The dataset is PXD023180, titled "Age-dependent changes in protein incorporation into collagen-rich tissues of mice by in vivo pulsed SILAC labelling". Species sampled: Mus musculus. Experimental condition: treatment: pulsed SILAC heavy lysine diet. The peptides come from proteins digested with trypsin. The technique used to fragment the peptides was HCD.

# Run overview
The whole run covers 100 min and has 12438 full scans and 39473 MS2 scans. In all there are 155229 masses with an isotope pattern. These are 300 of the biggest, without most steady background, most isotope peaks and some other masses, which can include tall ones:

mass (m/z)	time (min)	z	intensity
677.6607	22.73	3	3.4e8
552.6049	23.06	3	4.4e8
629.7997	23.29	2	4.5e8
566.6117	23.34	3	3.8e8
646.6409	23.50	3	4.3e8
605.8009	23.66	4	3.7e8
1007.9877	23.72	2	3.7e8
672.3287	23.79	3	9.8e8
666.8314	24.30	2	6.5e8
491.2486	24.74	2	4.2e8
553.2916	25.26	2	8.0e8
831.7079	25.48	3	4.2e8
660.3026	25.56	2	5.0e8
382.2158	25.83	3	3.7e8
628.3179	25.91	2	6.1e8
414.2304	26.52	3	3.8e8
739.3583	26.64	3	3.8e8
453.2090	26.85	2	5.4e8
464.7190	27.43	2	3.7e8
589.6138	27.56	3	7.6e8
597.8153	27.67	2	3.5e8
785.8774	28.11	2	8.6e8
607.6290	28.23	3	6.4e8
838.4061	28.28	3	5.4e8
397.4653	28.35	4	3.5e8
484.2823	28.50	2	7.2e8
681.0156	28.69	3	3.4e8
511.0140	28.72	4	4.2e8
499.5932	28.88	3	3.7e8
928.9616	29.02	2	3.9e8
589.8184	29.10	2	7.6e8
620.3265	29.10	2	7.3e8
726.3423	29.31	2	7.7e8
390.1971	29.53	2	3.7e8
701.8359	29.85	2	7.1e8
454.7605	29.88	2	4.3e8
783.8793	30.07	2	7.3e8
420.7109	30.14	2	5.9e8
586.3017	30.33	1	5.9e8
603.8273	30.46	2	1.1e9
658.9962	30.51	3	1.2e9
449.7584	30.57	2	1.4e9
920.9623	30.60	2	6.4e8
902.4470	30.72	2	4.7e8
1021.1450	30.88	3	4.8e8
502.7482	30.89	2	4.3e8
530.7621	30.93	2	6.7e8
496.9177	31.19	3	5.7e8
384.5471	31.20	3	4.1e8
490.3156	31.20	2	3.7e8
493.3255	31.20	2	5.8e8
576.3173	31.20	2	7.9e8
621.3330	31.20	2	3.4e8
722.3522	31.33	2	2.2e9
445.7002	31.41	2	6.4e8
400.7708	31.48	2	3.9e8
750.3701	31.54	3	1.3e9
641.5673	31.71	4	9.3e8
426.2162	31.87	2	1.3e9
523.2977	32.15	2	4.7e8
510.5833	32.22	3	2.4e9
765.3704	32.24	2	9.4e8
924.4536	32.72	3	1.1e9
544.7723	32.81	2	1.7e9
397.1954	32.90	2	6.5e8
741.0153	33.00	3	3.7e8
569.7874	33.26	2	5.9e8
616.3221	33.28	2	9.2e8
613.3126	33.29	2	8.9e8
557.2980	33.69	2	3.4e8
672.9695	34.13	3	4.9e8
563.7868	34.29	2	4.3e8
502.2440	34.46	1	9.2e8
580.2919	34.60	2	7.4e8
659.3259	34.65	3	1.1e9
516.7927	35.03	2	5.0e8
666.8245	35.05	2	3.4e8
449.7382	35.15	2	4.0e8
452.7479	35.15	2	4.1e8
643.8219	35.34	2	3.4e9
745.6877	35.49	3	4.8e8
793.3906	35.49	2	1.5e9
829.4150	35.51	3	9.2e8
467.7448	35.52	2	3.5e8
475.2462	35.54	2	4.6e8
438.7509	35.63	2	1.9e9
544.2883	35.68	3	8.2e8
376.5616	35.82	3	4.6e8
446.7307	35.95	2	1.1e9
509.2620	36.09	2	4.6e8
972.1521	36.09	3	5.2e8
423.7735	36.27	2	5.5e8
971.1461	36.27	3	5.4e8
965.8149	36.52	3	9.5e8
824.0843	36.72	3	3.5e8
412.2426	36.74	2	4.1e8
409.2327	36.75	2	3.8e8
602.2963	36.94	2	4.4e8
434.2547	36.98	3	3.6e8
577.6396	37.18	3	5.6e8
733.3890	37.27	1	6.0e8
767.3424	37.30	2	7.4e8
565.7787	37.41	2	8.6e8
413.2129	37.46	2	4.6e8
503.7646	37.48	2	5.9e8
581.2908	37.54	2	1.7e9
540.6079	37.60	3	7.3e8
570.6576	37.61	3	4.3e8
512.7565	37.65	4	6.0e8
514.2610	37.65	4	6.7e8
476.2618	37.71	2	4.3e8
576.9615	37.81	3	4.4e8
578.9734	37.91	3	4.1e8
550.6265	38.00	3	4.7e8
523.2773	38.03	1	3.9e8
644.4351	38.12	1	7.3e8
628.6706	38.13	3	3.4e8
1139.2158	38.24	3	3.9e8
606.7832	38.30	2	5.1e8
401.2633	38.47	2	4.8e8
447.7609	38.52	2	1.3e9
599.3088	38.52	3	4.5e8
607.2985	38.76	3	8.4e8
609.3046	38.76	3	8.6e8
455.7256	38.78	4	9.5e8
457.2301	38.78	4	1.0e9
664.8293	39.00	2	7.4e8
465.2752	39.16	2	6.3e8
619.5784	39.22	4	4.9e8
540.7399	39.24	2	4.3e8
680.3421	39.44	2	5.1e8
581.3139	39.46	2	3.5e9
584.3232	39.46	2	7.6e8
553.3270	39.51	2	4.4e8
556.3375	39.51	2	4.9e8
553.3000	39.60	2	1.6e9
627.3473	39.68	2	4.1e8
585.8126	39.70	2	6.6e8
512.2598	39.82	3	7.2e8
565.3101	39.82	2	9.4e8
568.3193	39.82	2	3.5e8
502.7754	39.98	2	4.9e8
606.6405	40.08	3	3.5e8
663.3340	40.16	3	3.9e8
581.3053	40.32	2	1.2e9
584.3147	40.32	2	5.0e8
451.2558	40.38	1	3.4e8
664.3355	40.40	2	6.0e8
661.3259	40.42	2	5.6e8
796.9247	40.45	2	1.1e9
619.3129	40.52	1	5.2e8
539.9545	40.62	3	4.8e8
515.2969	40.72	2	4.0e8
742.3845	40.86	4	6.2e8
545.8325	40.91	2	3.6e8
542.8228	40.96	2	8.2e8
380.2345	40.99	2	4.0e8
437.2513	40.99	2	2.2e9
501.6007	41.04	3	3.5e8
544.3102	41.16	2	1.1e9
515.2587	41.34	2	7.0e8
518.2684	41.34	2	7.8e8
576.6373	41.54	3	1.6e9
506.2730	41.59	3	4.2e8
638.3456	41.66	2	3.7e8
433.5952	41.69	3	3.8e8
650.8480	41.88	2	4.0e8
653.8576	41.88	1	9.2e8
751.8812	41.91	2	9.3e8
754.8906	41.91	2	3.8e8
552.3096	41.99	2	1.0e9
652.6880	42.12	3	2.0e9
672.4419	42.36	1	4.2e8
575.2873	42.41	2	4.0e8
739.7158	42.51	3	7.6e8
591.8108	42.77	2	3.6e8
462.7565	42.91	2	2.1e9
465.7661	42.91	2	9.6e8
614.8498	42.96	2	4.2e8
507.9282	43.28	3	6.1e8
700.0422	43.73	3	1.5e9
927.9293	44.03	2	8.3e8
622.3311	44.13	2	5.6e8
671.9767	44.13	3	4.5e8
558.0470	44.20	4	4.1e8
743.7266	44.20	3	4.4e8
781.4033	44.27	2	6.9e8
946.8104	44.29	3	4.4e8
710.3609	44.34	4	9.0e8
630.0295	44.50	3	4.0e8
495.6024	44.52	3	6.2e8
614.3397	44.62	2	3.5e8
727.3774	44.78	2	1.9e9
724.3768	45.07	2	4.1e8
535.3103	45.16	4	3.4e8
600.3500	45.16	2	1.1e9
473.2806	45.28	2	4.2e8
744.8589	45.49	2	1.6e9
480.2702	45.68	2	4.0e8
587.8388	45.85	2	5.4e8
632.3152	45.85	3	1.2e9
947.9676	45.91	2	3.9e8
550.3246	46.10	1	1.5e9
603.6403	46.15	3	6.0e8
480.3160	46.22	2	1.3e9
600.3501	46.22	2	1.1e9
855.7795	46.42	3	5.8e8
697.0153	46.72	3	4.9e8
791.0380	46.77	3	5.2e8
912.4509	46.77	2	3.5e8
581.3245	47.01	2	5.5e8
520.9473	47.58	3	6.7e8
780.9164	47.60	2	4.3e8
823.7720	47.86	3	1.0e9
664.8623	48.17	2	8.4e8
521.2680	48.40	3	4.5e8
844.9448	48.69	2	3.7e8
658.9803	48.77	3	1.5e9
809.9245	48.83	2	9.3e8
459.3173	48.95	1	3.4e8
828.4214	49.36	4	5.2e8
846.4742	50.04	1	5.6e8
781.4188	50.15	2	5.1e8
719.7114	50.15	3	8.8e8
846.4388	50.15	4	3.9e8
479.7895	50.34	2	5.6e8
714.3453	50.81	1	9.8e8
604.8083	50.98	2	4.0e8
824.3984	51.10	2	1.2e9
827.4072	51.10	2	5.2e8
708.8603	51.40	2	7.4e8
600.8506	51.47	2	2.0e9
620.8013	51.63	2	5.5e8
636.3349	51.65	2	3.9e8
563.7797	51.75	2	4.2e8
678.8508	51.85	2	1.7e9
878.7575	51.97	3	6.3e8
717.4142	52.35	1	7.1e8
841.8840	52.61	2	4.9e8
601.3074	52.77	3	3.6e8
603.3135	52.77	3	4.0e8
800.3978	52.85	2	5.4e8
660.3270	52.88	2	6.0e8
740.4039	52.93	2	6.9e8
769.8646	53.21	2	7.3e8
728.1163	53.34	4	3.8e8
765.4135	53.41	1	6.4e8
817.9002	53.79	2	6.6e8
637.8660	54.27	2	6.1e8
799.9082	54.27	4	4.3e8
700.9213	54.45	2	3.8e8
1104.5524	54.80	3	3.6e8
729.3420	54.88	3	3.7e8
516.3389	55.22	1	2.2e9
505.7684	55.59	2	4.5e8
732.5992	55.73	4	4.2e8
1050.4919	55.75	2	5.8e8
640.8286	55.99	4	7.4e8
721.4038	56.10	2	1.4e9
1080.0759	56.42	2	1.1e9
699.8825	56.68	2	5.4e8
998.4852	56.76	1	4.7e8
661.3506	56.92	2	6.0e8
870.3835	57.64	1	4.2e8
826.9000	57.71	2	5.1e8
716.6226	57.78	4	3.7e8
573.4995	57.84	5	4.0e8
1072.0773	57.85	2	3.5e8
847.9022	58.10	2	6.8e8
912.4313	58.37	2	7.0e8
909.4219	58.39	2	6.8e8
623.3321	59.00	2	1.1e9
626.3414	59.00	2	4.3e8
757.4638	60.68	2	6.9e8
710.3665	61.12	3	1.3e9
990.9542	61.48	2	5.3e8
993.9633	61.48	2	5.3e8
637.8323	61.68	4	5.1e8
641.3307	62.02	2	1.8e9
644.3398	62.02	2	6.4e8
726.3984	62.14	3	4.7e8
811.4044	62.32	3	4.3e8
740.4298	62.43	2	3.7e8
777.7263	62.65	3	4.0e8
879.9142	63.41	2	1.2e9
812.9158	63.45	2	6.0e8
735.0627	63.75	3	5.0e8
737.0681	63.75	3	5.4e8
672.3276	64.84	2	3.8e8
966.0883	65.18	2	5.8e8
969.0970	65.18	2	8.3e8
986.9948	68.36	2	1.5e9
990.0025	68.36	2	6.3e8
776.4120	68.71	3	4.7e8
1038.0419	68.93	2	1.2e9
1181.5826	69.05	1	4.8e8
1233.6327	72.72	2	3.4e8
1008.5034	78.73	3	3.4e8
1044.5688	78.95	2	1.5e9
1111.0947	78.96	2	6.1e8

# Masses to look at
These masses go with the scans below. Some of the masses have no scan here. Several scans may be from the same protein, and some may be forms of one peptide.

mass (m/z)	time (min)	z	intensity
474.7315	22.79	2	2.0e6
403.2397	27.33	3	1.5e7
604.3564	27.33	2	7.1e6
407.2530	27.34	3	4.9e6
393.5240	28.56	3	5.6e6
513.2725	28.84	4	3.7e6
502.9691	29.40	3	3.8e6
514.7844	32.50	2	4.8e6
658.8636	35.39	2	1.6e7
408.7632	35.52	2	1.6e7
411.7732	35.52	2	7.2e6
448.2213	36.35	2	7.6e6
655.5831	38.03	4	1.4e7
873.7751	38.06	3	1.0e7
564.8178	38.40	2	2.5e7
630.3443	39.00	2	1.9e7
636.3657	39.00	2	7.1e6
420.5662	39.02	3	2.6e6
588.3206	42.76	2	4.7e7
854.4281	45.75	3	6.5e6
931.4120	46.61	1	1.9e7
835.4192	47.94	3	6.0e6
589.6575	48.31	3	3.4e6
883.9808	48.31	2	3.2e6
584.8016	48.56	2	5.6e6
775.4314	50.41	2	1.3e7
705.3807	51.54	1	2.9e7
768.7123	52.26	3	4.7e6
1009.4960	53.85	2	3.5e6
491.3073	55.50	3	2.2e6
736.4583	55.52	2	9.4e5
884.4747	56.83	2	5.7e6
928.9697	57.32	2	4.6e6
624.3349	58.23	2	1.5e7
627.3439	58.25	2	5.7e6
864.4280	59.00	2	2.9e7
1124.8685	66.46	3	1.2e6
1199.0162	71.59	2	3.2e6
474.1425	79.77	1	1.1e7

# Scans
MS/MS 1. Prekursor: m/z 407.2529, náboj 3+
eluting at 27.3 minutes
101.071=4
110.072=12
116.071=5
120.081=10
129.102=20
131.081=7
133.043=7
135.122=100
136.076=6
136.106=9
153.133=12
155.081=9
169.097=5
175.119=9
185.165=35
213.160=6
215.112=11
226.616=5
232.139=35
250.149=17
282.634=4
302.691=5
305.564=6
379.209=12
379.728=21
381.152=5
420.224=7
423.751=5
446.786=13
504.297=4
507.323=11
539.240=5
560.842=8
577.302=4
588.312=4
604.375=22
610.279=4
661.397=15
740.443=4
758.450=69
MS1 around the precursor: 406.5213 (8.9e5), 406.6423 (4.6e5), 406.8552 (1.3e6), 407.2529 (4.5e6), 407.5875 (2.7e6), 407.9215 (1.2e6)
Peak identities: y1 = 153.133, y5 = 507.323, y6 = 604.375, y6^2 = 302.691, y7 = 661.397, y8 = 758.450, y8^2 = 379.728, y9^2 = 446.786, y10^2 = 504.297, y11^2 = 560.842, b2 = 213.160, y1-H2O = 135.122, y1-NH3 = 136.106, y8-H2O = 740.443, a2 = 185.165, int. PG = 155.081, int. PA = 169.097, int. DK(+6.02) = 250.149, int. PGPPA = 420.224
Best match: VLDK(+6.02)PGPPASVK(+6.02)
P(correct): 0.99
Protein: Titin (Ttn, A2ASS6)

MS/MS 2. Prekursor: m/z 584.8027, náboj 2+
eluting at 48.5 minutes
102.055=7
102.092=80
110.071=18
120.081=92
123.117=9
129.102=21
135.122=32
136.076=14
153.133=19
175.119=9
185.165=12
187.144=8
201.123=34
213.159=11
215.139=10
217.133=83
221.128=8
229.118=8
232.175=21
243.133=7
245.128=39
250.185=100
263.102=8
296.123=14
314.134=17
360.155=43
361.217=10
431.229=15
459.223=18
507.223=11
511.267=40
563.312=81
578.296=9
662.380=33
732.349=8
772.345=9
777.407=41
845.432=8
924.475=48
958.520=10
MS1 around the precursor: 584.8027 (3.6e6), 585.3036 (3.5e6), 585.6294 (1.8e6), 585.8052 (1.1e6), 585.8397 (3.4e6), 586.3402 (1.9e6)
Peak identities: y1 = 153.133, y2 = 250.185, y5 = 563.312, y6 = 662.380, y7 = 777.407, y8 = 924.475, y9^2 = 511.267, b2 = 245.128, b4 = 507.223, y1-H2O = 135.122, y2-H2O = 232.175, y3-H2O = 361.217, a2 = 217.133, int. FD = 263.102, int. PSE-H2O = 296.123, int. PSE = 314.134, int. PFD = 360.155, int. PFDV = 459.223, imm(E) = 102.055, imm(F) = 120.081
Best match: FPFDVPSEPK(+6.02)
P(correct): 0.99
Protein: Titin (Ttn, A2ASS6)

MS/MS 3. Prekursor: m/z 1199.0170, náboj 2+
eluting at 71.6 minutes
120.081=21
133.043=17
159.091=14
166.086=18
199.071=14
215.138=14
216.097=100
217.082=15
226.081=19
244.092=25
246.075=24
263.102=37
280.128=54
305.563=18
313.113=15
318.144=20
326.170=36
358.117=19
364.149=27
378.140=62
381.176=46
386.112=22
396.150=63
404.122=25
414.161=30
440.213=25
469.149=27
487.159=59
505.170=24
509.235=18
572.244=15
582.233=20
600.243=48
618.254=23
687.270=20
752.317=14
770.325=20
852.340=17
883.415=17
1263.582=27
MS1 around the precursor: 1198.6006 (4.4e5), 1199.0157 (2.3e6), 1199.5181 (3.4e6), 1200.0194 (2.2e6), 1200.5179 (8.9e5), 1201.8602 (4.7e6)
Peak identities: y1 = 166.086, y2 = 280.128, y3 = 381.176, y12 = 1263.582, b2 = 244.092, b3 = 404.122, b4 = 505.170, b5 = 618.254, y2-NH3 = 263.102, y3-NH3 = 364.149, b2-H2O = 226.081, b3-H2O = 386.112, b4-H2O = 487.159, b5-H2O = 600.243, b6-H2O = 687.270, a2 = 216.097, int. SE-H2O = 199.071, int. TI = 215.138, int. SE = 217.082, int. PLD = 326.170, int. NPLD = 440.213, imm(F) = 120.081, imm(C(cam)) = 133.043, imm(W) = 159.091
Best match: ENC(+57.02)TISWENPLDNGGSEITNF
P(correct): 0.90
Protein: Titin (Ttn, A2ASS6)

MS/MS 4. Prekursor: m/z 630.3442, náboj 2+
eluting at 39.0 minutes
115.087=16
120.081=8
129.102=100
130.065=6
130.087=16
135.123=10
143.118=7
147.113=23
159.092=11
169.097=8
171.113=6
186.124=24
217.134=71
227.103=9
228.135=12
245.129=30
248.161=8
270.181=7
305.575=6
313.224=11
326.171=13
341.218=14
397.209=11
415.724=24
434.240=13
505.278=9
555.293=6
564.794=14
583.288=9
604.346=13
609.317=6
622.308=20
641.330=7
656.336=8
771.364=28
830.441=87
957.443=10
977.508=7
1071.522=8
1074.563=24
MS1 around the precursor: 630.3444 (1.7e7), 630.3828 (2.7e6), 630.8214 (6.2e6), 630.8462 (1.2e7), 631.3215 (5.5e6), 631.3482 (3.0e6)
Peak identities: y1 = 147.113, y2 = 248.161, y3 = 434.240, y4 = 505.278, y5 = 604.346, y7 = 830.441, y7^2 = 415.724, y8 = 977.508, y9 = 1074.563, b2 = 186.124, b6 = 656.336, y1-H2O = 129.102, y1-NH3 = 130.087, b2-NH3 = 169.097, int. PEV = 326.171, int. PEVA = 397.209, int. PEVAW = 583.288, int. PFPEVA = 641.330, imm(F) = 120.081, imm(W) = 159.092
Best match: GKPFPEVAWTK
P(correct): 0.99
Protein: Titin (Ttn, A2ASS6)

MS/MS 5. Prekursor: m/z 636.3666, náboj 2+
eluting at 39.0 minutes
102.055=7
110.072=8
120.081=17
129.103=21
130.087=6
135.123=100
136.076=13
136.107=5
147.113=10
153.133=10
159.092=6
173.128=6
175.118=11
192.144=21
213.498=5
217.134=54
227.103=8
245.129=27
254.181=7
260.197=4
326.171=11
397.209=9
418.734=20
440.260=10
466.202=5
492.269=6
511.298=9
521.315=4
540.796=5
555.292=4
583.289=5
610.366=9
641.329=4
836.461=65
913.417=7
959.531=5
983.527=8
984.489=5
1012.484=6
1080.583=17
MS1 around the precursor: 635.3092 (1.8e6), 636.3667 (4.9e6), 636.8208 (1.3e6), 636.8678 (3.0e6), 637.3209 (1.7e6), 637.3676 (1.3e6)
Peak identities: y1 = 153.133, y2 = 254.181, y3 = 440.260, y4 = 511.298, y5 = 610.366, y7 = 836.461, y7^2 = 418.734, y8 = 983.527, y8^2 = 492.269, y9 = 1080.583, y9^2 = 540.796, b2 = 192.144, y1-H2O = 135.123, y1-NH3 = 136.107, b2-NH3 = 175.118, int. PF-CO = 217.134, int. PE = 227.103, int. PF = 245.129, int. PEV = 326.171, int. PEVA = 397.209, int. PEVAW = 583.289, int. PFPEVA = 641.329, imm(E) = 102.055, imm(F) = 120.081, imm(W) = 159.092
Best match: GK(+6.02)PFPEVAWTK(+6.02)
P(correct): 0.99
Protein: Titin (Ttn, A2ASS6)

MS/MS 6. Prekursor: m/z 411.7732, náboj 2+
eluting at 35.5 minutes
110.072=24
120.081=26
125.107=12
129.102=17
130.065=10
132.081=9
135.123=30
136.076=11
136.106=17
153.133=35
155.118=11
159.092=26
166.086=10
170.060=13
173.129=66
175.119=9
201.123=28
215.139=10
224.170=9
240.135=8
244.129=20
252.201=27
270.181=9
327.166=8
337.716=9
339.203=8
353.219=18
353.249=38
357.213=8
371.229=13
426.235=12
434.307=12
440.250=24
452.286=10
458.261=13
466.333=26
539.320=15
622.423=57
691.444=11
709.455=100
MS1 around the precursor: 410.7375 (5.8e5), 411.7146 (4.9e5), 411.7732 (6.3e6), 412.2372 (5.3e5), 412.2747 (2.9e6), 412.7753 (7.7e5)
Peak identities: y1 = 153.133, y2 = 252.201, y3 = 353.249, y4 = 466.333, y6 = 622.423, y7 = 709.455, b2 = 201.123, b4 = 357.213, y1-H2O = 135.123, y1-NH3 = 136.106, y7-H2O = 691.444, b3-H2O = 240.135, b4-H2O = 339.203, b5-H2O = 452.286, a2 = 173.129, int. LT = 215.139, int. SGV = 244.129, int. GVL = 270.181, int. GVLT = 371.229
Best match: LSGVLTVK(+6.02)
P(correct): 0.99
Protein: Titin (Ttn, A2ASS6)

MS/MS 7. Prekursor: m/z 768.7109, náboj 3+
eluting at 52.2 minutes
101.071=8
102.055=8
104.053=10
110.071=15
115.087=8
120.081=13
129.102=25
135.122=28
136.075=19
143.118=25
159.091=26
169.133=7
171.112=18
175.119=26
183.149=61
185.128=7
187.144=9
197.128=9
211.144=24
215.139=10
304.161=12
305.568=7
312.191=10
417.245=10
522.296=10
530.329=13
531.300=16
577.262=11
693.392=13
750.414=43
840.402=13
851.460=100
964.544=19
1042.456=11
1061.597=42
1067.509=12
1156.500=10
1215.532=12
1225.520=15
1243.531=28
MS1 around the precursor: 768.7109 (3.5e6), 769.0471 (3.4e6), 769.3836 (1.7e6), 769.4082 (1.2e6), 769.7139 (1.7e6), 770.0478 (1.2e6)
Peak identities: y1 = 175.119, y2 = 304.161, y3 = 417.245, y4 = 530.329, y5 = 693.392, y6 = 750.414, y7 = 851.460, y8 = 964.544, y9 = 1061.597, y9^2 = 531.300, y19^2 = 1067.509, b2 = 171.112, b7 = 840.402, b9 = 1042.456, b11 = 1156.500, b12 = 1243.531, y9-H2O^2 = 522.296, b12-H2O = 1225.520, a2 = 143.118, a12 = 1215.532, int. PI-CO = 183.149, int. IT-CO = 187.144, int. IT-H2O = 197.128, int. PI = 211.144, int. IT = 215.139, int. PIT = 312.191, imm(E) = 102.055, imm(Y) = 136.075, imm(W) = 159.091
Best match: VAWDRPDSDGGSPITGYLIER
P(correct): 0.99
Protein: Titin (Ttn, A2ASS6)

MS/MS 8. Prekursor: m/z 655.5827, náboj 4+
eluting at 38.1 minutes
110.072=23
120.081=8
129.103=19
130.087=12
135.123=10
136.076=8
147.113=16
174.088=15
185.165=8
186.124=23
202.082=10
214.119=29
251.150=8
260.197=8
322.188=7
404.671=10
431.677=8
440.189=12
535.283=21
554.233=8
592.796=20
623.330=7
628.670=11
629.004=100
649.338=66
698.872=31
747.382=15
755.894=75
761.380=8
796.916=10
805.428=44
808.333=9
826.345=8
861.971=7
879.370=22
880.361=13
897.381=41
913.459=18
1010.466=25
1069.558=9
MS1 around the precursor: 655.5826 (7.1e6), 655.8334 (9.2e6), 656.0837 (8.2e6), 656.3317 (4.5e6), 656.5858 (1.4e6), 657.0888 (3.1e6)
Peak identities: y1 = 147.113, y2 = 260.197, y8 = 913.459, y9 = 1069.558, y9^2 = 535.283, y10^2 = 592.796, y11^2 = 649.338, y12^2 = 698.872, y13^2 = 755.894, y14^2 = 805.428, y15^2 = 861.971, b2 = 202.082, b6 = 554.233, b9 = 826.345, b10 = 897.381, b11 = 1010.466, y1-H2O = 129.103, y1-NH3 = 130.087, y13-NH3^2 = 747.382, y14-NH3^2 = 796.916, b9-H2O = 808.333, b9-H2O^2 = 404.671, b10-H2O = 879.370, b10-NH3 = 880.361, b10-H2O^2 = 440.189, a2 = 174.088, int. VN-CO = 186.124, int. VN = 214.119, imm(H) = 110.072
Best match: NSSGHAQGSAIVNVLDRPGPC(+57.02)QNLK
P(correct): 0.99
Protein: Titin (Ttn, A2ASS6)

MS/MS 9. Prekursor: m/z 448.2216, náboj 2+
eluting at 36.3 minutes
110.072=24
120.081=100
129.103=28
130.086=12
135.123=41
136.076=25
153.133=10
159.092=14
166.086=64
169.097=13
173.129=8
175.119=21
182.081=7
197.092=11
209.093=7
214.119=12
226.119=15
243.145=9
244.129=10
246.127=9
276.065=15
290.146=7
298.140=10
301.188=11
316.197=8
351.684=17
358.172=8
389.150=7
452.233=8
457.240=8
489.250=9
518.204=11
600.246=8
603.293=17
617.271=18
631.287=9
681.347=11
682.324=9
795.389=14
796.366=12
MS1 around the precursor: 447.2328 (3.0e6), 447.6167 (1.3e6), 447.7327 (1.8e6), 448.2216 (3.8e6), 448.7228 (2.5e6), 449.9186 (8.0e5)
Peak identities: y1 = 166.086, y5 = 682.324, y6 = 796.366, b2 = 214.119, b4 = 457.240, b5 = 617.271, b2-NH3 = 197.092, b5-NH3 = 600.246, int. NKD = 358.172, int. DC(+57.02)I = 389.150, int. NKDC(+57.02) = 518.204, imm(F) = 120.081
Best match: VNKDC(+57.02)IF
P(correct): 0.99
Protein: Titin (Ttn, A2ASS6)

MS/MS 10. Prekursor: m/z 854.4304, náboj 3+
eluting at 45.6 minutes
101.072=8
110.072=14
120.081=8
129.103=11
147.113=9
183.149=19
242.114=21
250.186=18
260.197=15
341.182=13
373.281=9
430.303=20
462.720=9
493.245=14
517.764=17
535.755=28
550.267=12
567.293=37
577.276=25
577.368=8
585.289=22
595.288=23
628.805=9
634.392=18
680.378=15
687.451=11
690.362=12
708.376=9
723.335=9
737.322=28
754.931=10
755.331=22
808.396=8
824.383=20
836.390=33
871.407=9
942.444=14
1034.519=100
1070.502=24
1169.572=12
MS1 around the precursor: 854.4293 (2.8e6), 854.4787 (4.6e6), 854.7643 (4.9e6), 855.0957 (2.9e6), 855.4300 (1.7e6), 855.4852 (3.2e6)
Peak identities: y1 = 147.113, y6 = 723.335, y7 = 824.383, y9 = 1034.519, y9^2 = 517.764, y10^2 = 567.293, b7 = 871.407, b8 = 942.444, b9 = 1070.502, b9^2 = 535.755, b10 = 1169.572, b10^2 = 585.289, b11^2 = 628.805, y1-H2O = 129.103, b8-H2O^2 = 462.720, imm(Q) = 101.072
Best match: ETSRPNWAQVSATVPITSC(+57.02)TVEK
P(correct): 0.90
Protein: Titin (Ttn, A2ASS6)

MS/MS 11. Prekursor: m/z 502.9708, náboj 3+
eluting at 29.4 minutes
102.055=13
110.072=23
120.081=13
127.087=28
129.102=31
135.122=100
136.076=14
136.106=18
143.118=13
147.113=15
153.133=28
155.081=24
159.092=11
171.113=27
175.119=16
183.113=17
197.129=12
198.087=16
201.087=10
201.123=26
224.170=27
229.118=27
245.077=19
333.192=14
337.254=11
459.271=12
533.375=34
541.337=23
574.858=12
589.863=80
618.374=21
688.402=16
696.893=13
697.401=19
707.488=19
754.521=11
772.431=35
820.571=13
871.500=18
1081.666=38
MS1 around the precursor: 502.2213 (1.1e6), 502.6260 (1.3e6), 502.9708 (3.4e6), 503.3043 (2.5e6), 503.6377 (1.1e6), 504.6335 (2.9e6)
Peak identities: y1 = 153.133, y2 = 224.170, y3 = 337.254, y5 = 533.375, y7 = 754.521, y10 = 1081.666, y10^2 = 541.337, y11^2 = 589.863, y12^2 = 618.374, y14^2 = 697.401, b2 = 171.113, y1-H2O = 135.122, y1-NH3 = 136.106, y14-H2O^2 = 688.402, a2 = 143.118, imm(E) = 102.055
Best match: IGTGPPTESK(+6.02)PVIAK(+6.02)
P(correct): 0.99
Protein: Titin (Ttn, A2ASS6)

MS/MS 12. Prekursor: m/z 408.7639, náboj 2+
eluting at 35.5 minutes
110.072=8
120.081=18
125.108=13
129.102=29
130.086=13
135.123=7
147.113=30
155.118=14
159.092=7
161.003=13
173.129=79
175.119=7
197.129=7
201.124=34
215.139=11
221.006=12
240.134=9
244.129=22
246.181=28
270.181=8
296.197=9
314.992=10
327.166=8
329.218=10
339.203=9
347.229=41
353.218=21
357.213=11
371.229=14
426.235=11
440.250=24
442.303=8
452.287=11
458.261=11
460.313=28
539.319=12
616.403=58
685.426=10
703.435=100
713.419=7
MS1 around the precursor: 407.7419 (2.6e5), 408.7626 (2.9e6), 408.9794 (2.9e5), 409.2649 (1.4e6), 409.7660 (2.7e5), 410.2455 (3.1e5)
Relative to scan 6, this peptide measures about 6.02 Da lighter. Recurring here: scan 6's b2 and b4. Moved by the same mass: that scan's y1 to 147.113, y2 to 246.181, y3 to 347.229, y4 to 460.313, y6 to 616.403.
Peak identities: y1 = 147.113, y2 = 246.181, y3 = 347.229, y4 = 460.313, y6 = 616.403, y7 = 703.435, b2 = 201.124, b4 = 357.213, y1-H2O = 129.102, y1-NH3 = 130.086, y3-H2O = 329.218, y4-H2O = 442.303, y7-H2O = 685.426, b3-H2O = 240.134, b4-H2O = 339.203, b5-H2O = 452.287, a2 = 173.129, int. LT-H2O = 197.129, int. LT = 215.139, int. SGV = 244.129, int. GVL = 270.181, int. GVLT = 371.229
Best match: LSGVLTVK
P(correct): 0.99
Protein: Titin (Ttn, A2ASS6)

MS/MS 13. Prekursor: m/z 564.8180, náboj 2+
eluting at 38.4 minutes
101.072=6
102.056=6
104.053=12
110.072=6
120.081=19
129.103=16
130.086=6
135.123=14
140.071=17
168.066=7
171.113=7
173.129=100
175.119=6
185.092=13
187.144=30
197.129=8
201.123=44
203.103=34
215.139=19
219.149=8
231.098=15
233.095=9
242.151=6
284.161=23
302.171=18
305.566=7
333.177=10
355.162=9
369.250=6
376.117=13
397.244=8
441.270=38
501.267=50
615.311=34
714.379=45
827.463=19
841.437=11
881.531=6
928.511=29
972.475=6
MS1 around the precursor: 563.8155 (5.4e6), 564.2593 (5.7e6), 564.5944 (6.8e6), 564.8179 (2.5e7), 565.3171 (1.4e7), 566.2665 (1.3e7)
Peak identities: y3 = 333.177, y5 = 501.267, y6 = 615.311, y7 = 714.379, y8 = 827.463, y9 = 928.511, b2 = 201.123, b3 = 302.171, y1-H2O = 129.103, y1-NH3 = 130.086, b3-H2O = 284.161, b4-H2O = 397.244, a2 = 173.129, int. LT-CO = 187.144, int. LT-H2O = 197.129, int. LT = 215.139, int. PAGE = 355.162, imm(E) = 102.056
Best match: SLTLVNPAGEK
P(correct): 0.99
Protein: Titin (Ttn, A2ASS6)

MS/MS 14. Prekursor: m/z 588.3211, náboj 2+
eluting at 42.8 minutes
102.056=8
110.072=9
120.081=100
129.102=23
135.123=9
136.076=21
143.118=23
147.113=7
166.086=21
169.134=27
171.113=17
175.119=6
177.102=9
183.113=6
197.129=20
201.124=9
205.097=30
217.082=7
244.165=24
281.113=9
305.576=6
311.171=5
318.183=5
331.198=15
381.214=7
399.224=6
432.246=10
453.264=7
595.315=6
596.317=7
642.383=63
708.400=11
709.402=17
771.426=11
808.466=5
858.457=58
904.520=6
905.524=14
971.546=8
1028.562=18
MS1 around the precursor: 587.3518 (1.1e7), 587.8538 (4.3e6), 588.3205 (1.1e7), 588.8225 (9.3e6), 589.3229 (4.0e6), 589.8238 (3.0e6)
Peak identities: y1 = 147.113, y2 = 244.165, y3 = 331.198, y4 = 432.246, y6 = 642.383, y7 = 771.426, y8 = 858.457, y9 = 971.546, y10 = 1028.562, b2 = 205.097, b3 = 318.183, y1-H2O = 129.102, a2 = 177.102, int. GI-CO = 143.118, int. GI = 171.113, int. IS-H2O = 183.113, int. IS = 201.124, int. SE = 217.082, int. PLTS = 399.224, imm(E) = 102.056, imm(F) = 120.081
Best match: FGISEPLTSPK
P(correct): 0.99
Protein: Titin (Ttn, A2ASS6)

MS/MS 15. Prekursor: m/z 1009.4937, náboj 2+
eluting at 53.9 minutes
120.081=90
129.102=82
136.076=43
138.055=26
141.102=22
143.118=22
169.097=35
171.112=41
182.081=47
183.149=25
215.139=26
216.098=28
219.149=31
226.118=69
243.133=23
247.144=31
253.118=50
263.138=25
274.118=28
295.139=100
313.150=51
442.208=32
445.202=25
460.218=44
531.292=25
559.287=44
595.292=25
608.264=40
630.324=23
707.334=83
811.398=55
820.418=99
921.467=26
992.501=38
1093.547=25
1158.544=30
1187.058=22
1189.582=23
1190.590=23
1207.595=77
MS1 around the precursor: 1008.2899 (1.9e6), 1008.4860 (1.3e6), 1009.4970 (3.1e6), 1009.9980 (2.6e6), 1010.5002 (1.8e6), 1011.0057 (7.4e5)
Peak identities: y1 = 182.081, y2 = 253.118, y8 = 811.398, b5 = 445.202, b6 = 608.264, b7 = 707.334, b8 = 820.418, b9 = 921.467, b10 = 992.501, b11 = 1093.547, b12 = 1207.595, b12-H2O = 1189.582, b12-H2O^2 = 595.292, int. PA-CO = 141.102, int. VA-CO = 143.118, int. PA = 169.097, int. VA = 171.112, int. IT = 215.139, int. TN = 216.098, int. FV-CO = 219.149, int. PAG = 226.118, int. FV = 247.144, int. YV = 263.138, int. TNP-H2O = 295.139, int. TNP = 313.150, int. PAGSF = 460.218, int. PAGSFV = 559.287, imm(F) = 120.081, imm(Y) = 136.076, b12-H2O iso1 = 1190.590
Best match: SDGGKYVITATNPAGSFVAY
P(correct): 0.99
Protein: Titin (Ttn, A2ASS6)

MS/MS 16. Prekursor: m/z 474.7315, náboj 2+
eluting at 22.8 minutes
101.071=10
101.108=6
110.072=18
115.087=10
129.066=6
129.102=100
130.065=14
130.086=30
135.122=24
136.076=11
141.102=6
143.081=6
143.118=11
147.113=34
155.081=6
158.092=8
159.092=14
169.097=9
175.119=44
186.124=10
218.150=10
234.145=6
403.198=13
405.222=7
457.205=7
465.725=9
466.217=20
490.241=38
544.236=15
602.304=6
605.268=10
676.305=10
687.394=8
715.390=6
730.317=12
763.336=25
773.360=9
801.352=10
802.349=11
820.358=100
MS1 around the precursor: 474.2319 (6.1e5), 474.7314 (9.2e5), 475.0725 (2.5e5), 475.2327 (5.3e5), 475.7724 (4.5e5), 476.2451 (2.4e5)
Peak identities: y1 = 175.119, y3 = 490.241, y4 = 605.268, y5 = 676.305, y6 = 763.336, y7 = 820.358, b2 = 186.124, y1-NH3 = 158.092, y7-H2O = 802.349, b2-NH3 = 169.097, a1 = 101.108, parent-H2O^2 = 465.725, parent-NH3^2 = 466.217, imm(W) = 159.092
Best match: KGSADWER
P(correct): 0.99
Protein: Titin (Ttn, A2ASS6)

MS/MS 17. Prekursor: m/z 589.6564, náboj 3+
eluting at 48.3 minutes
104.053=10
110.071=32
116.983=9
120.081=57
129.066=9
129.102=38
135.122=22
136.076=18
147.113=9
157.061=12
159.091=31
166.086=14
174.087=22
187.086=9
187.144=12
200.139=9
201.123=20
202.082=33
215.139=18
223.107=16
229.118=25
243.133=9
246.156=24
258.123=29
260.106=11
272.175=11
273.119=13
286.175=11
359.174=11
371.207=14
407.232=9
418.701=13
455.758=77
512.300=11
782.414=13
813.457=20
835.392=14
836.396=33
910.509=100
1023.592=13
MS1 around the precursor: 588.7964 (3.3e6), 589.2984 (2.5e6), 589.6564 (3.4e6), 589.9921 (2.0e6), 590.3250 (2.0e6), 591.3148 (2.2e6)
Peak identities: y1 = 147.113, y8 = 813.457, y8^2 = 407.232, y9 = 910.509, y9^2 = 455.758, y10 = 1023.592, y10^2 = 512.300, b2 = 202.082, b3 = 273.119, y1-H2O = 129.102, y2-H2O = 200.139, y2-NH3 = 201.123, a2 = 174.087, int. GA = 129.066, int. TL-CO = 187.144, int. TL = 215.139, int. AW = 258.123, int. ATL = 286.175, int. LAW = 371.207, imm(W) = 159.091
Best match: NSATLAWLPPLRDGGAK
P(correct): 0.90
Protein: Titin (Ttn, A2ASS6)

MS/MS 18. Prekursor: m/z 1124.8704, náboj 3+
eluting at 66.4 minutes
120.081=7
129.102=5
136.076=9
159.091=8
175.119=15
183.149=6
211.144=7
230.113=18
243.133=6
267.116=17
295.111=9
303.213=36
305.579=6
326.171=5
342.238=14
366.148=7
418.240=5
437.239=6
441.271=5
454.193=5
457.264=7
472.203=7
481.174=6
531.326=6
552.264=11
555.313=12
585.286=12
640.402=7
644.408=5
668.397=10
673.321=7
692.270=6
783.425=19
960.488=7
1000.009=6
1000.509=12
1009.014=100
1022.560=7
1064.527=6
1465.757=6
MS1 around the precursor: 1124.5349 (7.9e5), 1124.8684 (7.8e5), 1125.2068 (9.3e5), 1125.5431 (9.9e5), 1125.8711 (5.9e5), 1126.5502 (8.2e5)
Peak identities: y1 = 175.119, y2 = 303.213, y3 = 418.240, y4 = 531.326, y5 = 644.408, y8 = 1022.560, y13 = 1465.757, y17^2 = 960.488, y18^2 = 1009.014, b2 = 295.111, b3 = 366.148, b4 = 481.174, y18-H2O^2 = 1000.009, y18-NH3^2 = 1000.509, y19-H2O^2 = 1064.527, a2 = 267.116, int. PL-CO = 183.149, int. PL = 211.144, int. LE = 243.133, int. EPPL = 437.239, int. PPLED = 552.264, imm(Y) = 136.076, imm(W) = 159.091
Best match: MYADRAMLSWEPPLEDGGSEITNYIIDKR picked at isotope +2
P(correct): 0.90
Protein: Titin (Ttn, A2ASS6)

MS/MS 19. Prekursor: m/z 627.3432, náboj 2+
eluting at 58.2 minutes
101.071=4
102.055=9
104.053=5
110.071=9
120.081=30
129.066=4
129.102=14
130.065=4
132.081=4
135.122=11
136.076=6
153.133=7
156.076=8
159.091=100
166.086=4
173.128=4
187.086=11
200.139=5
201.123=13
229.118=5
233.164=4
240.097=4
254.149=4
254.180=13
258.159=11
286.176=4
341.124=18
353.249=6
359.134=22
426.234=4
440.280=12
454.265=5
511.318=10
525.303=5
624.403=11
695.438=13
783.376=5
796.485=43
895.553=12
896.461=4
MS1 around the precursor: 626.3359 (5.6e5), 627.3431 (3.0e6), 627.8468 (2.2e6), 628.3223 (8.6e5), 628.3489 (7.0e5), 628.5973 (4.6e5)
Peak identities: y1 = 153.133, y2 = 254.180, y3 = 353.249, y4 = 440.280, y5 = 511.318, y6 = 624.403, y7 = 695.438, y8 = 796.485, y9 = 895.553, b3 = 359.134, y1-H2O = 135.122, b3-H2O = 341.124, int. VT-CO = 173.128, int. VT = 201.123, int. TAL = 286.176, imm(W) = 159.091
Best match: GDWVTALASVTK(+6.02)
P(correct): 0.99
Protein: Titin (Ttn, A2ASS6)

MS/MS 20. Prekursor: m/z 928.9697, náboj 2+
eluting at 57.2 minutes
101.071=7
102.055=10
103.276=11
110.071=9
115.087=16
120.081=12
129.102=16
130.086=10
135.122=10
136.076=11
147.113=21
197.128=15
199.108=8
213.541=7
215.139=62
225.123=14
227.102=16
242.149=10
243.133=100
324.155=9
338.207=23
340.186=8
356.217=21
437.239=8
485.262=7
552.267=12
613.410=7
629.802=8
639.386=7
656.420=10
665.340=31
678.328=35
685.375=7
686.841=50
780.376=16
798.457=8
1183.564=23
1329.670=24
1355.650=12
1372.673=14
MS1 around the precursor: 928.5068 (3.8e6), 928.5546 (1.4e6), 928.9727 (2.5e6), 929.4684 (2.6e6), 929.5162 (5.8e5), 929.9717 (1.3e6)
Peak identities: y1 = 147.113, y12 = 1372.673, y12^2 = 686.841, b2 = 243.133, b3 = 356.217, b4 = 485.262, y1-H2O = 129.102, y1-NH3 = 130.086, y11-NH3^2 = 629.802, y12-NH3 = 1355.650, y12-NH3^2 = 678.328, b2-H2O = 225.123, b3-H2O = 338.207, a1 = 102.055, a2 = 215.139, int. EP-CO = 199.108, int. EP = 227.102, int. EPP = 324.155, int. LEP = 340.186, int. LEPP = 437.239, int. PPEID = 552.267
Best match: EILEPPEIDLDASMR(+0.98)K
P(correct): 0.40
Protein: Titin (Ttn, A2ASS6), if the peptide is right

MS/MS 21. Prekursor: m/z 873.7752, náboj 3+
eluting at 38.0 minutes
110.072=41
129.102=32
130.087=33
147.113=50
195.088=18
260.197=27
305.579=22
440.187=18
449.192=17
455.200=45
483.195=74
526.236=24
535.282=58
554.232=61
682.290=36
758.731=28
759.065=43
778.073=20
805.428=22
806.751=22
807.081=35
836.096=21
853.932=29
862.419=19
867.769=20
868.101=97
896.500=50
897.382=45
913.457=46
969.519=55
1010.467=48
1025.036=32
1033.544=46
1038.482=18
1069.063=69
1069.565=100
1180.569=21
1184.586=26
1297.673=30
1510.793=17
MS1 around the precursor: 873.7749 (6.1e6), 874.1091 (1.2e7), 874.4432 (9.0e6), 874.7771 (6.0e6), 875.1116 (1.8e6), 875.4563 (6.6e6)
The same neutral mass as scan 8, in a different charge state and at about the same time. Recurring here: that scan's b10, b11, y1, y2, y8, y9, y9^2 and y14^2.
Peak identities: y1 = 147.113, y2 = 260.197, y8 = 913.457, y9 = 1069.565, y9^2 = 535.282, y10 = 1184.586, y11 = 1297.673, y13 = 1510.793, y14^2 = 805.428, y18^2 = 969.519, y19^2 = 1033.544, y20^2 = 1069.063, y23^3 = 806.751, b5 = 483.195, b6 = 554.232, b7 = 682.290, b10 = 897.382, b10^2 = 449.192, b11 = 1010.467, b17^2 = 853.932, b23^2 = 1180.569, y1-H2O = 129.102, y1-NH3 = 130.087, y19-NH3^2 = 1025.036, b10-H2O^2 = 440.187, a5 = 455.200, a6 = 526.236, parent-H2O^3 = 867.769, parent-NH3^3 = 868.101, int. GH = 195.088, imm(H) = 110.072, y23^3 iso1 = 807.081
Best match: NSSGHAQGSAIVNVLDRPGPC(+57.02)QNLK
P(correct): 0.99
Protein: Titin (Ttn, A2ASS6)

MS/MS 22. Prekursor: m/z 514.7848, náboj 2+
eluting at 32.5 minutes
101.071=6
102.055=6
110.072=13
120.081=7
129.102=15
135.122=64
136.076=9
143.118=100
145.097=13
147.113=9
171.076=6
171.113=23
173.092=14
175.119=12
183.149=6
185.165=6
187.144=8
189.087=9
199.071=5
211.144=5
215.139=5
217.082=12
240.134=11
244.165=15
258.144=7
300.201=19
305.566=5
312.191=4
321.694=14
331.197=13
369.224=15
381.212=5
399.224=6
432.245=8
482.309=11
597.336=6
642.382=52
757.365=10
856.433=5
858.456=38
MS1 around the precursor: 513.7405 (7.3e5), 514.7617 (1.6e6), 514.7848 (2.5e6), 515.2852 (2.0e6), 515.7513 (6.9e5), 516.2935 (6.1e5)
Relative to scan 14, the neutral mass is about 147.07 Da lighter. Shared peaks include that scan's y1, y2, y3, y4, y6 and y8. Shifted by that mass: scan 14's b3 to 171.113 (b2 here).
Peak identities: y1 = 147.113, y2 = 244.165, y3 = 331.197, y4 = 432.245, y6 = 642.382, y6^2 = 321.694, y8 = 858.456, b2 = 171.113, b3 = 258.144, y1-H2O = 129.102, b3-H2O = 240.134, a2 = 143.118, int. TS-H2O = 171.076, int. PL-CO = 183.149, int. LT-CO = 187.144, int. TS = 189.087, int. SE-H2O = 199.071, int. PL = 211.144, int. LT = 215.139, int. SE = 217.082, int. PLT = 312.191, int. PLTS = 399.224, imm(E) = 102.055
Best match: GISEPLTSPK
P(correct): 0.99
Protein: Titin (Ttn, A2ASS6)

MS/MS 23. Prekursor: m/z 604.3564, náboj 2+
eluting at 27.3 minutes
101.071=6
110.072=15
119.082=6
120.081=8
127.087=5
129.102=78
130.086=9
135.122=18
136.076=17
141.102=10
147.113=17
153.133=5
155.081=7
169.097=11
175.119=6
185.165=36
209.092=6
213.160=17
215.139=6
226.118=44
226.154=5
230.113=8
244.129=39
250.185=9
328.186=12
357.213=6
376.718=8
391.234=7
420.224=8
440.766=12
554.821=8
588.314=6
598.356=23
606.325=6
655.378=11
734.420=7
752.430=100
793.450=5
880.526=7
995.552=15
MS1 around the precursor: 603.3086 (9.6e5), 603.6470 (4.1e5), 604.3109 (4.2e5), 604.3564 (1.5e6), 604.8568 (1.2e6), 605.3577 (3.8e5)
Compared with scan 1, this peptide measures about 12.04 Da lighter. The peaks in common include scan 1's b2. Moved by the same mass, divided by the ion's charge: that scan's y9^2 to 440.766, y11^2 to 554.821.
Peak identities: y1 = 147.113, y6 = 598.356, y7 = 655.378, y8 = 752.430, y8^2 = 376.718, y9 = 880.526, y9^2 = 440.766, y10 = 995.552, y11^2 = 554.821, b2 = 213.160, b3 = 328.186, y1-H2O = 129.102, y1-NH3 = 130.086, y8-H2O = 734.420, a2 = 185.165, int. PG-CO = 127.087, int. PA-CO = 141.102, int. PG = 155.081, int. PA = 169.097, int. KP = 226.154, int. DK = 244.129, int. LDK = 357.213, int. PGPPA = 420.224
Best match: VLDKPGPPASVK
P(correct): 0.99
Protein: Titin (Ttn, A2ASS6)

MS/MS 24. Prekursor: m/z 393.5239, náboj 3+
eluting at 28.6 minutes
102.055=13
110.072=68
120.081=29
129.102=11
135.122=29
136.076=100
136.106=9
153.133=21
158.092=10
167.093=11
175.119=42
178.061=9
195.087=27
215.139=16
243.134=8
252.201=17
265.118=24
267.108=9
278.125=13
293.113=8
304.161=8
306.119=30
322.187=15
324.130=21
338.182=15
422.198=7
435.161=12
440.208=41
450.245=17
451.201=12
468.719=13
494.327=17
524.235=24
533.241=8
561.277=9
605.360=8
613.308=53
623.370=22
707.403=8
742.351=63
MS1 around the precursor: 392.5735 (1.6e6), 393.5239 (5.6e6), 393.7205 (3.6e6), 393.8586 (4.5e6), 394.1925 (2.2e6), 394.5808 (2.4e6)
Peak identities: y1 = 175.119, y2 = 322.187, y3 = 450.245, y4 = 613.308, y5 = 742.351, y6^2 = 440.208, y7^2 = 468.719, y8^2 = 533.241, b2 = 243.134, y1-NH3 = 158.092, y8-H2O^2 = 524.235, a2 = 215.139, int. GH-CO = 167.093, int. GH = 195.087, int. EY-CO = 265.118, int. HE = 267.108, int. EY = 293.113, int. EGH-H2O = 306.119, int. EGH = 324.130, imm(E) = 102.055, imm(H) = 110.072, imm(F) = 120.081, imm(Y) = 136.076
Best match: IEGHEYQFR
P(correct): 0.99
Protein: Titin (Ttn, A2ASS6)

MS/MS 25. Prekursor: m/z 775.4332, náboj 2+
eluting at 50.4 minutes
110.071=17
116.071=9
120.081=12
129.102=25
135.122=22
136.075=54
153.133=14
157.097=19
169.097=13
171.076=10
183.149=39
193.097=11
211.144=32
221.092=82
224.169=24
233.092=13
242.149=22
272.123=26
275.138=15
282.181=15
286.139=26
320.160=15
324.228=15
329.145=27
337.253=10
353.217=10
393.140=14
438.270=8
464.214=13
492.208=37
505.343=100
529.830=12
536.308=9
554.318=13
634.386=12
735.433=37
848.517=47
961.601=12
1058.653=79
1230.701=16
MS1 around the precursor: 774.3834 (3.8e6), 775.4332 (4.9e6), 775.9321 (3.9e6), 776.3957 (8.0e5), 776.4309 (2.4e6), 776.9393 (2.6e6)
Peak identities: y1 = 153.133, y2 = 224.169, y3 = 337.253, y5 = 505.343, y6 = 634.386, y7 = 735.433, y8 = 848.517, y9 = 961.601, y10 = 1058.653, y10^2 = 529.830, y12 = 1230.701, b2 = 221.092, b3 = 320.160, b5 = 492.208, y1-H2O = 135.122, a2 = 193.097, a5 = 464.214, int. GV-CO = 129.102, int. GV = 157.097, int. PA = 169.097, int. PI-CO = 183.149, int. PI = 211.144, int. VGD = 272.123, int. PAI = 282.181, int. PIL = 324.228, int. GVGD = 329.145, int. PAIA = 353.217, int. PILTE = 554.318, imm(Y) = 136.075
Best match: YGVGDPILTEPAIAK(+6.02)
P(correct): 0.99
Protein: Titin (Ttn, A2ASS6)

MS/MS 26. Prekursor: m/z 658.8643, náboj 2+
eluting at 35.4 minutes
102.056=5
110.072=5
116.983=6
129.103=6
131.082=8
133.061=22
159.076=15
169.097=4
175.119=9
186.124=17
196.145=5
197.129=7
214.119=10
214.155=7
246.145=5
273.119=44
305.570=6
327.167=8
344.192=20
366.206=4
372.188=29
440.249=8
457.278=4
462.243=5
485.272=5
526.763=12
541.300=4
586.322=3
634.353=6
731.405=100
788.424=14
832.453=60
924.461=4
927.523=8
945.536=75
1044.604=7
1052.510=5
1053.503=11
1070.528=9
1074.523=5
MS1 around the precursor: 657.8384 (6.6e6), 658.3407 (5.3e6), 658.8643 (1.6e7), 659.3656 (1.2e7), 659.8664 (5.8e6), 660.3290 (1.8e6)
Peak identities: y1 = 175.119, y6 = 634.353, y7 = 731.405, y7^2 = 366.206, y8 = 832.453, y9 = 945.536, y10 = 1044.604, b2 = 159.076, b3 = 273.119, b4 = 372.188, b5 = 485.272, b6 = 586.322, y9-H2O = 927.523, a2 = 131.082, a4 = 344.192, a5 = 457.278, int. NV-CO = 186.124, int. NV = 214.119
Best match: SANVLTPSATVTR
P(correct): 0.99
Protein: Titin (Ttn, A2ASS6)

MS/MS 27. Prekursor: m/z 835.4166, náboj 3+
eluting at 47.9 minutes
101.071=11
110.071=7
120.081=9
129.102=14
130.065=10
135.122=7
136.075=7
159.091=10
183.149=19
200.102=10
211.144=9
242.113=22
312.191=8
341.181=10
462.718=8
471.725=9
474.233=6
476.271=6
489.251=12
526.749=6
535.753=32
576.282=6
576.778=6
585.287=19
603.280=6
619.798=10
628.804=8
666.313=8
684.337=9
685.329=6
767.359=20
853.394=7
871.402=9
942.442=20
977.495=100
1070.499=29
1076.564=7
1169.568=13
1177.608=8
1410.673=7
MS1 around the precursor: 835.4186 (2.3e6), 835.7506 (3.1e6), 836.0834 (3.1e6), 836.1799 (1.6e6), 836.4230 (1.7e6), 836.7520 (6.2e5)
Against scan 10, the neutral mass is about 57.04 Da lighter. Shared peaks include that scan's b7, b8, b9, b9^2, b10, b10^2 and b11^2. Shifted by that mass, divided by the ion's charge: scan 10's y7 to 767.359, y9 to 977.495, y9^2 to 489.251.
Peak identities: y4 = 476.271, y6 = 666.313, y7 = 767.359, y9 = 977.495, y9^2 = 489.251, y10 = 1076.564, y11 = 1177.608, b4 = 474.233, b6 = 685.329, b7 = 871.402, b8 = 942.442, b8^2 = 471.725, b9 = 1070.499, b9^2 = 535.753, b10 = 1169.568, b10^2 = 585.287, b11^2 = 628.804, y1-H2O = 129.102, b7-H2O = 853.394, b8-H2O^2 = 462.718, b9-H2O^2 = 526.749, b10-H2O^2 = 576.282, b10-NH3^2 = 576.778, b11-H2O^2 = 619.798, b13-H2O = 1410.673, int. PI-CO = 183.149, int. AQ = 200.102, int. PI = 211.144, int. PIT = 312.191, int. PITSCT = 603.280, imm(Q) = 101.071, imm(W) = 159.091
Best match: ETSRPNWAQVSATVPITSCTVEK
P(correct): 0.99
Protein: Titin (Ttn, A2ASS6)

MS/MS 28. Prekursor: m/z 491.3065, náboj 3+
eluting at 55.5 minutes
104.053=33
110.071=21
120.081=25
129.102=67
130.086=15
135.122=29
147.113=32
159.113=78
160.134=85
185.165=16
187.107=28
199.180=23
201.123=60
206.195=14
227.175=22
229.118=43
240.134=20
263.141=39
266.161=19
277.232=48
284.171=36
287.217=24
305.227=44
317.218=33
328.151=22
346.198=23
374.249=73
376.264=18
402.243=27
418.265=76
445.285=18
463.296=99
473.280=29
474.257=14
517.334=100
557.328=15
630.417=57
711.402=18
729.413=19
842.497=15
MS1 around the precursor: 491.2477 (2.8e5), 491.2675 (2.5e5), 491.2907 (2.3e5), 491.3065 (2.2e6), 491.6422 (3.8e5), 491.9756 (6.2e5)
Peak identities: y1 = 147.113, y3 = 317.218, y3^2 = 159.113, y4 = 418.265, y5 = 517.334, y6 = 630.417, b2 = 187.107, b7 = 729.413, b8 = 842.497, y1-H2O = 129.102, y1-NH3 = 130.086, y4-NH3^2 = 201.123, b7-H2O = 711.402
Best match: SVVKDLSLIVTGLK
P(correct): 0.99
Protein: Titin (Ttn, A2ASS6)

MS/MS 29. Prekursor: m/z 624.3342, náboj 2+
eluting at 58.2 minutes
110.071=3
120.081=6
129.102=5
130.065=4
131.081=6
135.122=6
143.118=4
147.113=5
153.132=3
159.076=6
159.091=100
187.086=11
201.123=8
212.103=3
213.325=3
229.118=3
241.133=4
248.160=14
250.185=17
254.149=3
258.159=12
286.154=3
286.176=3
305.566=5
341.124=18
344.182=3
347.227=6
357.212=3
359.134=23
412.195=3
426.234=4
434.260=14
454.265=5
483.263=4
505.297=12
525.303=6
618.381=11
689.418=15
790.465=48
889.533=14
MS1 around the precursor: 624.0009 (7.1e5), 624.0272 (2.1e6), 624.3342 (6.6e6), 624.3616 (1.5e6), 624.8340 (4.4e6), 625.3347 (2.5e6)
Relative to scan 19, the neutral mass is about 6.02 Da lighter. Shared peaks include scan 19's b3. Shifted by that mass: that scan's y1 to 147.113, y2 to 248.160, y3 to 347.227, y4 to 434.260, y5 to 505.297.
Peak identities: y1 = 147.113, y2 = 248.160, y3 = 347.227, y4 = 434.260, y5 = 505.297, y6 = 618.381, y7 = 689.418, y8 = 790.465, y9 = 889.533, b3 = 359.134, y1-H2O = 129.102, b3-H2O = 341.124, int. AS-CO = 131.081, int. AS = 159.076, int. VT = 201.123, int. WV-CO = 258.159, int. WV = 286.154, int. TAL = 286.176, int. TALA = 357.212, imm(W) = 159.091
Best match: GDWVTALASVTK
P(correct): 0.99
Protein: Titin (Ttn, A2ASS6)

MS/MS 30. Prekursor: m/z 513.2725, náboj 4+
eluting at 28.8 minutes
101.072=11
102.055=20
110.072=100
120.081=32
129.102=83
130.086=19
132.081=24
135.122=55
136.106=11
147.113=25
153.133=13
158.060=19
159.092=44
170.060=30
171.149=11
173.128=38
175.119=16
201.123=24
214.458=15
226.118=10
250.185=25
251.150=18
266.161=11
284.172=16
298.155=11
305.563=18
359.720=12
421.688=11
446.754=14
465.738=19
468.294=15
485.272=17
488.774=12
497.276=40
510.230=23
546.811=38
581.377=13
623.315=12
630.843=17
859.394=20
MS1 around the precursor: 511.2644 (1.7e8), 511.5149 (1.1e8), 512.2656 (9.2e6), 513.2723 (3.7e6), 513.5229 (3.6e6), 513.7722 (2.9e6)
Peak identities: y1 = 147.113, y2 = 284.172, y4 = 468.294, y5 = 581.377, y6^2 = 359.720, y8^2 = 446.754, y9^2 = 497.276, y10^2 = 546.811, b7 = 859.394, b11^2 = 623.315, y1-H2O = 129.102, y1-NH3 = 130.086, y2-H2O = 266.161, b2-NH3 = 298.155, b7-NH3^2 = 421.688, int. VT-CO = 173.128, int. VT = 201.123, int. HL = 251.150, imm(E) = 102.055, imm(H) = 110.072, imm(W) = 159.092
Best match: WKKGDDEVVTSSHLAIHK
P(correct): 0.99
Protein: Titin (Ttn, A2ASS6)

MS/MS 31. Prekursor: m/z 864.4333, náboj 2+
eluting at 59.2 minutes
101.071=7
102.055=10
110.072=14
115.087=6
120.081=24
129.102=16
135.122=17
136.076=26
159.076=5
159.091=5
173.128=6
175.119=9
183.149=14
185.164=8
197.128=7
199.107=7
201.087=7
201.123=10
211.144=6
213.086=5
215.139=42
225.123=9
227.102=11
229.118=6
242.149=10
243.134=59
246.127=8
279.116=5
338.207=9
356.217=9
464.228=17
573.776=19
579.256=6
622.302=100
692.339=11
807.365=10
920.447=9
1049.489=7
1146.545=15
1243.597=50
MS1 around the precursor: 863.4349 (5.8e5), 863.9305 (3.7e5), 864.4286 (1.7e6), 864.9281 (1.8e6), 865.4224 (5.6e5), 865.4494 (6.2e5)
Peak identities: y1 = 175.119, y4 = 464.228, y5 = 579.256, y6 = 692.339, y7 = 807.365, y8 = 920.447, y9 = 1049.489, y10 = 1146.545, y10^2 = 573.776, y11 = 1243.597, y11^2 = 622.302, b2 = 243.134, b3 = 356.217, b2-H2O = 225.123, b3-H2O = 338.207, a1 = 102.055, a2 = 215.139, int. AS = 159.076, int. EP-CO = 199.107, int. ID-CO = 201.123, int. EP = 227.102, int. ID = 229.118
Best match: EILEPPEIDLDASMR
P(correct): 0.99
Protein: Titin (Ttn, A2ASS6)

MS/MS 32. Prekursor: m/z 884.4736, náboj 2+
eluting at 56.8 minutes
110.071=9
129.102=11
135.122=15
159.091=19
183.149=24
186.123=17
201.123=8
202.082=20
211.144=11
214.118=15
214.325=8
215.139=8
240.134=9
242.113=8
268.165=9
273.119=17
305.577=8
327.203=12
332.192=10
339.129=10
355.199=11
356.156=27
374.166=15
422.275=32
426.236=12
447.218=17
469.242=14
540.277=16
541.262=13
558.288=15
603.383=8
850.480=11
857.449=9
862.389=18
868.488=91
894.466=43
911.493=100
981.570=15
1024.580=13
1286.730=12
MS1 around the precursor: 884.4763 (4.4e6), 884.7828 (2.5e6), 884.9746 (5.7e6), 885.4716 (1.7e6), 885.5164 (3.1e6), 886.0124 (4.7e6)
Relative to scan 17, the neutral mass is about 0.99 Da heavier. Shared peaks include that scan's b2 and b3. Shifted by that mass: scan 17's y9 to 911.493, y10 to 1024.580.
Peak identities: y4 = 332.192, y5 = 447.218, y9 = 911.493, y10 = 1024.580, b2 = 202.082, b3 = 273.119, b4 = 374.166, b6 = 558.288, b8 = 857.449, y1-H2O = 129.102, y2-NH3 = 201.123, y9-NH3 = 894.466, b4-H2O = 356.156, b5-H2O = 469.242, b6-H2O = 540.277, b6-NH3 = 541.262, int. LP-CO = 183.149, int. LP = 211.144, int. TL = 215.139, imm(W) = 159.091
Best match: NSATLAWLPPLR(+0.98)DGGAK
P(correct): 0.90
Protein: Titin (Ttn, A2ASS6)

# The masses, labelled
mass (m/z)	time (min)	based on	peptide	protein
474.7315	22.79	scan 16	KGSADWER	Ttn
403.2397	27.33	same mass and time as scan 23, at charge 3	VLDKPGPPASVK	Ttn
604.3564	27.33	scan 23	VLDKPGPPASVK	Ttn
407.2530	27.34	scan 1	VLDK(+6.02)PGPPASVK(+6.02)	Ttn
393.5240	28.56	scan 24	IEGHEYQFR	Ttn
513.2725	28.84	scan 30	WKKGDDEVVTSSHLAIHK	Ttn
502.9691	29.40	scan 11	IGTGPPTESK(+6.02)PVIAK(+6.02)	Ttn
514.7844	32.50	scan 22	GISEPLTSPK	Ttn
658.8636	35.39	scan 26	SANVLTPSATVTR	Ttn
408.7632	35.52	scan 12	LSGVLTVK	Ttn
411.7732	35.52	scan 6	LSGVLTVK(+6.02)	Ttn
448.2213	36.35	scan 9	VNKDC(+57.02)IF	Ttn
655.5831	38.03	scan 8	NSSGHAQGSAIVNVLDRPGPC(+57.02)QNLK	Ttn
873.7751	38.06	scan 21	NSSGHAQGSAIVNVLDRPGPC(+57.02)QNLK	Ttn
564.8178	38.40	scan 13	SLTLVNPAGEK	Ttn
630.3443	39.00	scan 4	GKPFPEVAWTK	Ttn
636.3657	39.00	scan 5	GK(+6.02)PFPEVAWTK(+6.02)	Ttn
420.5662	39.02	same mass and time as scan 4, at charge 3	GKPFPEVAWTK	Ttn
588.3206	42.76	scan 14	FGISEPLTSPK	Ttn
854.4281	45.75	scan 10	ETSRPNWAQVSATVPITSC(+57.02)TVEK	Ttn
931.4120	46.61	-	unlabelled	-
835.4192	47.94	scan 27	ETSRPNWAQVSATVPITSCTVEK	Ttn
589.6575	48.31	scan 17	NSATLAWLPPLRDGGAK	Ttn
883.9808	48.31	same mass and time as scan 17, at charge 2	NSATLAWLPPLRDGGAK	Ttn
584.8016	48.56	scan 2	FPFDVPSEPK(+6.02)	Ttn
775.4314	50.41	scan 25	YGVGDPILTEPAIAK(+6.02)	Ttn
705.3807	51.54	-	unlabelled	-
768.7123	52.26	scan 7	VAWDRPDSDGGSPITGYLIER	Ttn
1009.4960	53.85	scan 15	SDGGKYVITATNPAGSFVAY	Ttn
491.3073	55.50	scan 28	SVVKDLSLIVTGLK	Ttn
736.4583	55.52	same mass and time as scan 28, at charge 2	SVVKDLSLIVTGLK	Ttn
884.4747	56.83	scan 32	NSATLAWLPPLR(+0.98)DGGAK	Ttn
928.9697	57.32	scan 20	EILEPPEIDLDASMR(+0.98)K (only a guess)	Ttn, if the peptide is right
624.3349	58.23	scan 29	GDWVTALASVTK	Ttn
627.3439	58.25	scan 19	GDWVTALASVTK(+6.02)	Ttn
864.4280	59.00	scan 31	EILEPPEIDLDASMR	Ttn
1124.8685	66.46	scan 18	MYADRAMLSWEPPLEDGGSEITNYIIDKR picked at isotope +2	Ttn
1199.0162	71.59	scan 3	ENC(+57.02)TISWENPLDNGGSEITNF	Ttn
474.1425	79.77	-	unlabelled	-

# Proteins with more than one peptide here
- Scans 1, 2, 3, 4, 5, 6, 7, 8, 9, 10, 11, 12, 13, 14, 15, 16, 17, 18, 19, 21, 22, 23, 24, 25, 26, 27, 28, 29, 30, 31 and 32: 24 peptides of Titin (Ttn, A2ASS6). These scans cover residues 19774-19798, 19805-19825, 19931-19938, 19996-20003, 20016-20026, 20058-20077, 20136-20148, 20165-20179, 20388-20402, 20466-20476, 20602-20618, 20640-20653, 20721-20738, 20826-20837, 20861-20871, 20876-20885, 20892-20919, 21174-21185, 21189-21240, 21242-21250 and 21257-21271 of its 35213 residues. Scan 20 may belong here too.